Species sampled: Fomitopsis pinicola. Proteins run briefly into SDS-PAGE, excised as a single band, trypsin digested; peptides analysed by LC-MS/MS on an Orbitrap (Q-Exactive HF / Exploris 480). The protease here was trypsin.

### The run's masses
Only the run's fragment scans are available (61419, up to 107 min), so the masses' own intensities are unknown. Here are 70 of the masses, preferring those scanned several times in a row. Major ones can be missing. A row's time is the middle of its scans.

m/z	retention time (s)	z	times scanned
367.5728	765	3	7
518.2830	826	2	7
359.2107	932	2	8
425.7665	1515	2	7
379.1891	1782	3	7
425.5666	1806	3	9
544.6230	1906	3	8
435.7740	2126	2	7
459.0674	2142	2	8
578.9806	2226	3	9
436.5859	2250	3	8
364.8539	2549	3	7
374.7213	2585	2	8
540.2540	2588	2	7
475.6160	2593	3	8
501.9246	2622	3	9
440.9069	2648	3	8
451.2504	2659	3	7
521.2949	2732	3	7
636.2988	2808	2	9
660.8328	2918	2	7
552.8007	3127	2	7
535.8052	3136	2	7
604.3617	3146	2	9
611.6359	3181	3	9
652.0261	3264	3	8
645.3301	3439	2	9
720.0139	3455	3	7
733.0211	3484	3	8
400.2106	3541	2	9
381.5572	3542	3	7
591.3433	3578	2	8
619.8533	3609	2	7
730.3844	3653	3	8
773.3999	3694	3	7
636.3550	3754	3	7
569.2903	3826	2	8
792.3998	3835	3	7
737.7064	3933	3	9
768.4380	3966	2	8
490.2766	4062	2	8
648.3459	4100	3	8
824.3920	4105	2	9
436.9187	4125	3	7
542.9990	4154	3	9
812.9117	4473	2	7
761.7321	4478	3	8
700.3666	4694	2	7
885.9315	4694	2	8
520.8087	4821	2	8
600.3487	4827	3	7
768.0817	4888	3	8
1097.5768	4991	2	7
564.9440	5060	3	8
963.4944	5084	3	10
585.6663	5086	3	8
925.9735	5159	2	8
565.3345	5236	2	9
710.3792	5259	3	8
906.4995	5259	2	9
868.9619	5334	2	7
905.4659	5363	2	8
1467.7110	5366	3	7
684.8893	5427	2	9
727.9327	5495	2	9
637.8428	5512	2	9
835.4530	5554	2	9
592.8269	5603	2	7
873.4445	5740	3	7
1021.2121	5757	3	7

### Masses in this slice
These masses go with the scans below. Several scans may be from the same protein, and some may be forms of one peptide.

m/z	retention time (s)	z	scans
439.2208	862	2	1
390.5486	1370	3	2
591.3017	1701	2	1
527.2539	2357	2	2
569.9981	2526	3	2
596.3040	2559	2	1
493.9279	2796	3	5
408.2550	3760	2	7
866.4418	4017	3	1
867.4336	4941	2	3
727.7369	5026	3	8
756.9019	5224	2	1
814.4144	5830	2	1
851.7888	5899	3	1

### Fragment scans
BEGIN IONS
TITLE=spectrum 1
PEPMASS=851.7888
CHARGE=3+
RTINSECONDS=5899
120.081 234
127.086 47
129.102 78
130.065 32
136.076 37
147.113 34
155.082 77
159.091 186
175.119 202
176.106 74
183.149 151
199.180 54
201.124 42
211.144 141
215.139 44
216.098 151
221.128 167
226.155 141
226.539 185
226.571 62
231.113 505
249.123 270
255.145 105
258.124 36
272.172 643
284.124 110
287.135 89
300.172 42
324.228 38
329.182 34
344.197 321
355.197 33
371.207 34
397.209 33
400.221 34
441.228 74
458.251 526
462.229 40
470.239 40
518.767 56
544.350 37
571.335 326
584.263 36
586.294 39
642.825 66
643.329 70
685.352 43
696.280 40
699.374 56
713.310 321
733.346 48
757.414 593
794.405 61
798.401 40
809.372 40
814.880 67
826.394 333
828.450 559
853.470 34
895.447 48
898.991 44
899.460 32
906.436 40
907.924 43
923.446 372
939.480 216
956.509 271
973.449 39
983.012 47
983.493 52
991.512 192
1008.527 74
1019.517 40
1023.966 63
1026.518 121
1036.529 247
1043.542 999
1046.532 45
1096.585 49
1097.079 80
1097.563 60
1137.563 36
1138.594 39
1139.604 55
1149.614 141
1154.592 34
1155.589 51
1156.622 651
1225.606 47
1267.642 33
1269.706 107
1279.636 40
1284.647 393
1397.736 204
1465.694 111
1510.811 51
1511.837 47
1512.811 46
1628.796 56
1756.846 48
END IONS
What it could be:
1. FTLPLPKEDNEIISQAWLWPR (almost certain)
Annotation: y8 (1043.542), y9 (1156.622), y2 (272.172), y5 (757.414), y6 (828.450), y3 (458.251), b2-H2O (231.113), b11 (1284.647), y4 (571.335), internal PKEDNE (713.310), b3-H2O (344.197), y7 (956.509), b2 (249.123), imm. F (120.081), y7-NH3 (939.480), b12 (1397.736), y1 (175.119), y16++ (991.512), imm. W (159.091), a2 (221.128), internal LP-CO (183.149), internal SQ (216.098), internal LP (211.144), internal PK (226.155), y8-NH3 (1026.518), y10 (1269.706), y2-NH3 (255.145), internal SQA (287.135), y18++ isotope (1097.079), y3-NH3 (441.228), b11++ isotope (643.329), b11++ (642.825), b12++ (699.374), y9-NH3 (1139.604), b17-NH3++ (983.493), b10 (1155.589), b13 (1510.811), y18++ (1096.585), y14 (1756.846), b17-H2O++ (983.012), y12 (1512.811), internal TL (215.139), internal WL (300.172), internal IS (201.124), y7-NH3++ (470.239), b10-NH3 (1138.594), internal LPL (324.228), internal PKEDN (584.263), internal AW (258.124), internal AWL (371.207), internal ISQ (329.182), internal ISQA (400.221), internal PKE (355.197)

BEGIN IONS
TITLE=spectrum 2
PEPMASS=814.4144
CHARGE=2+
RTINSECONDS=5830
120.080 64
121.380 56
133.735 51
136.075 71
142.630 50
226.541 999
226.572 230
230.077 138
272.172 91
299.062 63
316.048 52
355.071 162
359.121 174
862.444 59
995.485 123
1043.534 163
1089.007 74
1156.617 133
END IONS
Compared with scan 1, the neutral mass is about 925.53 Da lighter. The peaks in common include scan 1's y2, y8 and y9. Shifted by that mass: scan 1's b11 to 359.121 (b3 here).
What it could be:
1. DNEIISQAWLWPR (highly likely)
Annotation: b3 (359.121), y8 (1043.534), b2 (230.077), y9 (1156.617), y2 (272.172)

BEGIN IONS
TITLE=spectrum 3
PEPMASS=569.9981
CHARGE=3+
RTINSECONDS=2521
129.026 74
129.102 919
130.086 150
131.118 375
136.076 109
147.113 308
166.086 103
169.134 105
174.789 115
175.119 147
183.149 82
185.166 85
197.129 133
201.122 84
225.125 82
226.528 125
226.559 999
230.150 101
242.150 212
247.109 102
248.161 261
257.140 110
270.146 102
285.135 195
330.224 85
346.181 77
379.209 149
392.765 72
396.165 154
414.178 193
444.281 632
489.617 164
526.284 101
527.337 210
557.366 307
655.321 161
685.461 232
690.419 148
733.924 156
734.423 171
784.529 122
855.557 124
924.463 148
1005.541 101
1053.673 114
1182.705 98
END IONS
What it could be:
1. LQHFEPTAVKIPVTK (almost certain)
Annotation: y1-H2O (129.102), y4 (444.281), y1 (147.113), y5 (557.366), y2 (248.161), y6 (685.461), b2 (242.150), y10++ (527.337), internal HF (285.135), internal HFE (414.178), y13++ isotope (734.423), y13+++ (489.617), b5 (655.321), y13++ (733.924), internal HFE-H2O (396.165), y1-NH3 (130.086), b3 (379.209), b8 (924.463), internal PV (197.129), y8 (855.557), y7 (784.529), y10 (1053.673), internal HF-CO (257.140), internal PV-CO (169.134), internal PTA (270.146), y2-H2O (230.150), b4 (526.284), y11 (1182.705), internal VT (201.122), b2-NH3 (225.125), y7++ (392.765)

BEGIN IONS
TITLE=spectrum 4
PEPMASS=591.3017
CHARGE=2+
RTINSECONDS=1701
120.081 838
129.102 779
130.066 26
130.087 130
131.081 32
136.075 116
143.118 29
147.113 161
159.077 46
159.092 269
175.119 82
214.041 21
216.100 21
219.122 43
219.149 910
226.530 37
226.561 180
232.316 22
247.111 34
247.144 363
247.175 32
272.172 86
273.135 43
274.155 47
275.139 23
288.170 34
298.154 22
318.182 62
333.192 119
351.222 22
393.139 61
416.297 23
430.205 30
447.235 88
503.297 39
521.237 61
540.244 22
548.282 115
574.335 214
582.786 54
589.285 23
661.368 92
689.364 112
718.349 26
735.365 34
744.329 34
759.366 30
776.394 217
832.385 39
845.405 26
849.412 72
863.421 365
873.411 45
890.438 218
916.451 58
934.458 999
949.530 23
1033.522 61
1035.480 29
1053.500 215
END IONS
What it could be:
1. KYNDITNWK (almost certain)
Annotation: y1-H2O (129.102), imm. W (159.092), y7 (890.438), y6 (776.394), y8 (1053.500), y1 (147.113), y1-NH3 (130.087), y2 (333.192), imm. Y (136.075), y4 (548.282), y5 (661.368), y3 (447.235), b7 (849.412), internal YND (393.139), b4 (521.237), precursor-NH3++ (582.786), b2-H2O (274.155), y7-NH3 (873.411), b7-NH3 (832.385), b6 (735.365), y3-NH3 (430.205), y6-NH3 (759.366), b2-NH3 (275.139)
Apparently also in the isolation window: FVASSDATNIR, 2+, precursor 590.80. Ions: y1 (175.119), b2 (247.144), b3 (318.182), y4 (503.297), y5 (574.335), y8 (863.421), y9 (934.458), y10 (1033.522)

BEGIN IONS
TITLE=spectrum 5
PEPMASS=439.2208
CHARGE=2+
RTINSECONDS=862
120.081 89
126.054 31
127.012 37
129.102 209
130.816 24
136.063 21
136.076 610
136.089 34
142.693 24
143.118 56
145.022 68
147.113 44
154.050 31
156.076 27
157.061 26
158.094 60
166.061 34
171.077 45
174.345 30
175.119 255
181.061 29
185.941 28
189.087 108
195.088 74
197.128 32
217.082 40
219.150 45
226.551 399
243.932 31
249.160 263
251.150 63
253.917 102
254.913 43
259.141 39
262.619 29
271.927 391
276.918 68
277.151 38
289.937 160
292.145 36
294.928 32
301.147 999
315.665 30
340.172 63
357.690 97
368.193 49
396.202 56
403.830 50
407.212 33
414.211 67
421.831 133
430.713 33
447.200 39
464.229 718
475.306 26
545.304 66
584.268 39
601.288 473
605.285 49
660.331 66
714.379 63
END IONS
What it could be:
1. YLHGMTR (almost certain)
Annotation: y5++ (301.147), y4 (464.229), imm. Y (136.076), y5 (601.288), a2 (249.160), y1 (175.119), y6++ (357.690), internal HG (195.088), b3 (414.211), internal LH (251.150), y6 (714.379), y1-NH3 (158.094), b3-H2O (396.202), b5-H2O (584.268), b2-H2O (259.141), y4-NH3 (447.200), y5-H2O++ (292.145), y3 (407.212), precursor-NH3++ (430.713)

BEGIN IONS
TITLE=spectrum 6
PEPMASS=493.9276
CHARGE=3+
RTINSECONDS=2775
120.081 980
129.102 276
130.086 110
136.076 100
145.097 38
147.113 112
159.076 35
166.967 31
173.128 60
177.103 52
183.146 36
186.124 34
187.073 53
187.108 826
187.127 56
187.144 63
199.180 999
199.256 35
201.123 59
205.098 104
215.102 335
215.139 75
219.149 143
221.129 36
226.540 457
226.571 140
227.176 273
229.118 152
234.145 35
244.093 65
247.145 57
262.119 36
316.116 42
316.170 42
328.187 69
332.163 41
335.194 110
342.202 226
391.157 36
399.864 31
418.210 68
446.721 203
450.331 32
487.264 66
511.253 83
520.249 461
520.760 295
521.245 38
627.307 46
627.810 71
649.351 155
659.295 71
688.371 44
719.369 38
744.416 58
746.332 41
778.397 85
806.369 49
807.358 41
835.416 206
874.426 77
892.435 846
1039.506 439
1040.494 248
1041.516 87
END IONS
What it could be:
1. LLDVFGGEEGKTSK (almost certain)
Annotation: a2 (199.180), imm. F (120.081), y9 (892.435), internal DV-CO (187.108), y10++ (520.249), y10 (1039.506), internal DV (215.102), y1-H2O (129.102), b2 (227.176), b3 (342.202), y8 (835.416), y9++ (446.721), y6 (649.351), internal LD (229.118), internal VF-CO (219.149), y1 (147.113), y3 (335.194), y1-NH3 (130.086), internal FG (205.098), y7 (778.397), y10-H2O++ (511.253), y9-H2O (874.426), internal LDV (328.187), y8++ (418.210), internal GGE (244.093), internal LD-CO (201.123), internal VF (247.145), internal GE (187.073), internal FG-CO (177.103), y12++ (627.307), internal GEE (316.116), y6-H2O++ (316.170), internal FGG (262.119), internal GE-CO (159.076), y2 (234.145), internal GK (186.124)

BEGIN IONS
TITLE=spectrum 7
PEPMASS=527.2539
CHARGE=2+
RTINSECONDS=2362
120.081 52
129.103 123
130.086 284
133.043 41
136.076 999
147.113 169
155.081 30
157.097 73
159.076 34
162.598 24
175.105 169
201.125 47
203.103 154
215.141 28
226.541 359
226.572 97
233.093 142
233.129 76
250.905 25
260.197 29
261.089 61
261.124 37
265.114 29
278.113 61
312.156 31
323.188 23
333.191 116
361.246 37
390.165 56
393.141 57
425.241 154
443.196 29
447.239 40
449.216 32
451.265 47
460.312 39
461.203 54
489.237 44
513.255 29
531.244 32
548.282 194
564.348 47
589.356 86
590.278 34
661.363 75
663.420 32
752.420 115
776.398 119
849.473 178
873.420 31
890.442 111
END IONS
Against scan 4, this peptide measures about 128.10 Da lighter. Recurring here: scan 4's y1, y2, y3, y4, y5, y6 and y7. Moved by the same mass: that scan's b4 to 393.141 (b3 here).
What it could be:
1. YNDITNWK (almost certain)
Annotation: imm. Y (136.076), y1-NH3 (130.086), y4 (548.282), y1 (147.113), y1-H2O (129.103), y6 (776.398), y2 (333.191), y7 (890.442), y5 (661.363), b2-NH3 (261.089), b2 (278.113), b3 (393.141), y3 (447.239), y7-NH3 (873.420)
Apparently also in the isolation window: TTPYEVTLK, 2+, precursor 526.29. Ions: b2 (203.103), y2 (260.197), y3 (361.246), y4 (460.312), y5 (589.356), y6 (752.420), y7 (849.473)

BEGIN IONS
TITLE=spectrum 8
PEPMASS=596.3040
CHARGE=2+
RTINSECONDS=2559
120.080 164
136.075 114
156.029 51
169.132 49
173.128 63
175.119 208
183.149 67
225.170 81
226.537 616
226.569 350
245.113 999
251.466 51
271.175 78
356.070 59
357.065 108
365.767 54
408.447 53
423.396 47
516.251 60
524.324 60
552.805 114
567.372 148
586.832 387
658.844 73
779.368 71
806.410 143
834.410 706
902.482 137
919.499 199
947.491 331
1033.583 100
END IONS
What it could be:
1. TNRYVAELPE (about even)
Annotation: y2 (245.113), b7 (834.410), b8 (947.491), a8 (919.499), imm. Y (136.075)

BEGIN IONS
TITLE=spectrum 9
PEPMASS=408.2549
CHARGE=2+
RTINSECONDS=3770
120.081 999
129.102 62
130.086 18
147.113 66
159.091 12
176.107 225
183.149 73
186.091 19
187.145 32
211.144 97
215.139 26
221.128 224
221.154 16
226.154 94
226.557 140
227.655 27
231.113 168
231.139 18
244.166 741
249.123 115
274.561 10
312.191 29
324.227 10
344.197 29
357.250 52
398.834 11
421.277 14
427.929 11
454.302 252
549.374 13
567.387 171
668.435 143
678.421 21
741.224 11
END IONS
What it could be:
1. FTLPLPK (almost certain)
Annotation: imm. F (120.081), y2 (244.166), y4 (454.302), a2 (221.128), y5 (567.387), b2-H2O (231.113), y6 (668.435), b2 (249.123), internal LP (211.144), y2-H2O (226.154), internal LP-CO (183.149), y1 (147.113), y1-H2O (129.102), y3 (357.250), internal TL-CO (187.145), internal TLP (312.191), b3-H2O (344.197), y4++ (227.655), internal TL (215.139), y1-NH3 (130.086), internal LPL (324.227)

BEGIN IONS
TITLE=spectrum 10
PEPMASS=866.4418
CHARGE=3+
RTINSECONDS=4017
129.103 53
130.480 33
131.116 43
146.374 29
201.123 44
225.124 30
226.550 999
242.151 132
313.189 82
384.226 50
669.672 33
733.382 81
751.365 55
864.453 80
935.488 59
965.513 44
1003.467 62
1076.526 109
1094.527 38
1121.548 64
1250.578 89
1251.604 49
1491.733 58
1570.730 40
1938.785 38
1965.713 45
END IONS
What it could be:
1. SYRVETKTELSNLLDDPEFAAAK (about even)
Annotation: y10 (1076.526), y7 (733.382), b7 (864.453), y1-H2O (129.103), y2-NH3 (201.123), b8 (965.513), b9 (1094.527)

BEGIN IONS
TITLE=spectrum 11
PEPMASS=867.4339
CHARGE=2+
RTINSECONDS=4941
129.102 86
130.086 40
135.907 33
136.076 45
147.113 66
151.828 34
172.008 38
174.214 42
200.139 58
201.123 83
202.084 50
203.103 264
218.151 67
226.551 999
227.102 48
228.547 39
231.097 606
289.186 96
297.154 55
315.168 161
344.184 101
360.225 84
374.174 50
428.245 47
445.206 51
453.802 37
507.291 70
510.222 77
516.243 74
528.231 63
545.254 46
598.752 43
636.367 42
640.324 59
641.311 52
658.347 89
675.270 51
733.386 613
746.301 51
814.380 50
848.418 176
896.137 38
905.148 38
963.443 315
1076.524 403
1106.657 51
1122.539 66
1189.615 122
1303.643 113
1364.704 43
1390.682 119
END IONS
What it could be:
1. TELSNLLDDPEFAAAK (almost certain)
Annotation: y7 (733.386), b2 (231.097), y10 (1076.524), y9 (963.443), a2 (203.103), y8 (848.418), internal LSN (315.168), y11 (1189.615), y13 (1390.682), y12 (1303.643), b3 (344.184), y3 (289.186), b6 (658.347), y1-H2O (129.102), y4 (360.225), y2-NH3 (201.123), internal PEFAA (516.243), y5 (507.291), y2 (218.151), y1 (147.113), b5-NH3 (528.231), b6-H2O (640.324), y2-H2O (200.139), internal LSN-H2O (297.154), b6-NH3 (641.311), internal PEFA (445.206), internal PEF (374.174), internal SN (202.084), internal PE (227.102), b5 (545.254), y1-NH3 (130.086)

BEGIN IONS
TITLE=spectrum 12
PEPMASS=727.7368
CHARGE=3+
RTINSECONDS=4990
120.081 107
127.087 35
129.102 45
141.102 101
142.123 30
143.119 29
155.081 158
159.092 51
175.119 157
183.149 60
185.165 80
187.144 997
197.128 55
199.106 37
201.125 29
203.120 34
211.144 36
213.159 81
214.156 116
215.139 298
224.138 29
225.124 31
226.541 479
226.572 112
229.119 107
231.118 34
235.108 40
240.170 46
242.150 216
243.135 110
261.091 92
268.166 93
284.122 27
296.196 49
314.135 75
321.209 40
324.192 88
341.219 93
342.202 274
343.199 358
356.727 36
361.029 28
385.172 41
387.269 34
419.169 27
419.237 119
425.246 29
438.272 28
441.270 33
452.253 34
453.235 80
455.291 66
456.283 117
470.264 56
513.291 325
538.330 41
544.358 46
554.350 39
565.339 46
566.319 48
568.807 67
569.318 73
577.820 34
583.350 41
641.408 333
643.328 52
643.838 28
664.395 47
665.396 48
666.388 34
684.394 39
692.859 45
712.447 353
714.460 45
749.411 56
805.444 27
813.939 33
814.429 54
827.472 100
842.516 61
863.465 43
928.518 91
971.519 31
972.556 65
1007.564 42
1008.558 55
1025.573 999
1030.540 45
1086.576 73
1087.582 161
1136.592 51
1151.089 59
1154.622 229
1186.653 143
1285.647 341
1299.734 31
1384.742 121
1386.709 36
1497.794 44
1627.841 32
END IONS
What it could be:
1. TIQLVELVMEPTDAPGALKR (almost certain)
Annotation: y10 (1025.573), a2 (187.144), b3 (343.199), y7 (712.447), y12 (1285.647), y6 (641.408), y10++ (513.291), b2 (215.139), internal LVE (342.202), y11 (1154.622), internal IQ (242.150), internal PG (155.081), y1 (175.119), y13 (1384.742), b4 (456.283), internal IQ-CO (214.156), internal EL (243.135), internal VE (229.119), y8 (827.472), internal QLV (341.219), internal ME (261.091), y9 (928.518), internal LVE-H2O (324.192), internal LV (213.159), internal LV-CO (185.165), internal PTD (314.135), y11-H2O++ (568.807), y14++ (749.411), internal QLVE (470.264), y10-NH3 (1008.558), b2-H2O (197.128), y12++ (643.328), y11-H2O (1136.592), y5 (544.358), y13++ (692.859), y14 (1497.794), y16++ (863.465), y10-H2O (1007.564), b5-NH3 (538.330), internal PTDA (385.172), y6++ (321.209), b6 (684.394), internal PT (199.106), y7++ (356.727), internal PG-CO (127.087), y11++ (577.820), internal VM (231.118), b6-H2O (666.388), internal VM-CO (203.120), internal VELV (441.270), y15++ (813.939), internal EL-H2O (225.124), internal VE-CO (201.125), b4-H2O (438.272), internal DAP (284.122)

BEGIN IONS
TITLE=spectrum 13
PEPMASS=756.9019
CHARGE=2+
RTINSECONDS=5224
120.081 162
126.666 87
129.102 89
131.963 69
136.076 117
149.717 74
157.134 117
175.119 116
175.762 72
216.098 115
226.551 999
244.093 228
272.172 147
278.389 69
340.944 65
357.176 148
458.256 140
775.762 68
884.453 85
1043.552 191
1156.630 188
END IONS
Compared with scan 2, this peptide measures about 115.03 Da lighter. Shared peaks include scan 2's y2, y8 and y9. Shifted by that mass: that scan's b3 to 244.093 (b2 here).
What it could be:
1. NEIISQAWLWPR (almost certain)
Annotation: b2 (244.093), y8 (1043.552), y9 (1156.630), b3 (357.176), y2 (272.172), y3 (458.256), y1 (175.119), a2 (216.098)

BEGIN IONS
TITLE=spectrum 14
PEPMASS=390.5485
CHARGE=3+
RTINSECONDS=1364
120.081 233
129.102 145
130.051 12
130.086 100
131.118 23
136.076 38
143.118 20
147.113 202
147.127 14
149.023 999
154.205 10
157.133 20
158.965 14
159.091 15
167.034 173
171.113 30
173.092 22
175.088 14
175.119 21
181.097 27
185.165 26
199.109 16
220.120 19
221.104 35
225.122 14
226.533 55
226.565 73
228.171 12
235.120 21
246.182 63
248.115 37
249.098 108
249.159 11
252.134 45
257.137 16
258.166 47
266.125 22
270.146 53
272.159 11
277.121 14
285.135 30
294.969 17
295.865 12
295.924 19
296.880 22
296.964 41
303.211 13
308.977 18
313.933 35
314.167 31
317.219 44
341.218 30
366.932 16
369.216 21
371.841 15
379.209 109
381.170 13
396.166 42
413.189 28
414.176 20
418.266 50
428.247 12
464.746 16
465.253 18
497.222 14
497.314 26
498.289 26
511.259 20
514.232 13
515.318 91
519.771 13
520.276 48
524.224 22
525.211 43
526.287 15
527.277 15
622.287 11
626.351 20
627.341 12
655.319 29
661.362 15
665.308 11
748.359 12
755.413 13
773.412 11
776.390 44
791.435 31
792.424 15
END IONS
Relative to scan 3, this peptide measures about 538.35 Da lighter. Recurring here: that scan's b3, b5 and y1. Shifted by that mass, divided by the ion's charge: scan 3's y7 to 246.182 (y2 here), y10 to 515.318 (y5 here), y10++ to 258.166 (y5++ here), y13++ to 464.746 (y8++ here).
What it could be:
1. LQHFEPTAVK (almost certain)
Annotation: imm. F (120.081), y1 (147.113), y1-H2O (129.102), b3 (379.209), y1-NH3 (130.086), y5 (515.318), y2 (246.182), internal PTA (270.146), y4 (418.266), y5++ (258.166), internal PTA-H2O (252.134), y3 (317.219), internal HFE-H2O (396.166), y7 (791.435), b5 (655.319), y5-NH3 (498.289), internal PTAV (369.216), internal HFE (414.176), y6-H2O (626.351), y8++ (464.746), b2-NH3 (225.122), y9-H2O++ (519.771), y2-H2O (228.171), y6-NH3 (627.341), y7-H2O (773.412), y5-H2O++ (249.159), internal TAV (272.159)

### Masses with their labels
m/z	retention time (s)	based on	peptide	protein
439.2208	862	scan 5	YLHGMTR	Pyruvate decarboxylase (S8DTF3)
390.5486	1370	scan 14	LQHFEPTAVK	Pyruvate decarboxylase (S8DTF3)
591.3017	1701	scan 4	KYNDITNWK	Pyruvate decarboxylase (S8DTF3)
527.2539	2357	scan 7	YNDITNWK	Pyruvate decarboxylase (S8DTF3)
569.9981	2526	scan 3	LQHFEPTAVKIPVTK	Pyruvate decarboxylase (S8DTF3)
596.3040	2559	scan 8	TNRYVAELPE (uncertain)	Pyruvate decarboxylase (S8DTF3), if the peptide is right
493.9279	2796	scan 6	LLDVFGGEEGKTSK	Pyruvate decarboxylase (S8DTF3)
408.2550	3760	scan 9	FTLPLPK	Pyruvate decarboxylase (S8DTF3)
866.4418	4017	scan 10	SYRVETKTELSNLLDDPEFAAAK (uncertain)	Pyruvate decarboxylase (S8DTF3), if the peptide is right
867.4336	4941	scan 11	TELSNLLDDPEFAAAK	Pyruvate decarboxylase (S8DTF3)
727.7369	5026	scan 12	TIQLVELVMEPTDAPGALKR	Pyruvate decarboxylase (S8DTF3)
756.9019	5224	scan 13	NEIISQAWLWPR	Pyruvate decarboxylase (S8DTF3)
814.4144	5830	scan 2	DNEIISQAWLWPR	Pyruvate decarboxylase (S8DTF3)
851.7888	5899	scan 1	FTLPLPKEDNEIISQAWLWPR	Pyruvate decarboxylase (S8DTF3)

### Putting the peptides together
- Scans 1, 2, 3, 4, 5, 6, 7, 9, 11, 12, 13 and 14: 12 peptides of Pyruvate decarboxylase (FOMPIDRAFT_1025354, S8DTF3, Fomitopsis schrenkii). These scans cover residues 357-392, 497-512, 516-529 and 537-572 of its 589 residues. Scans 8 and 10 may belong here too.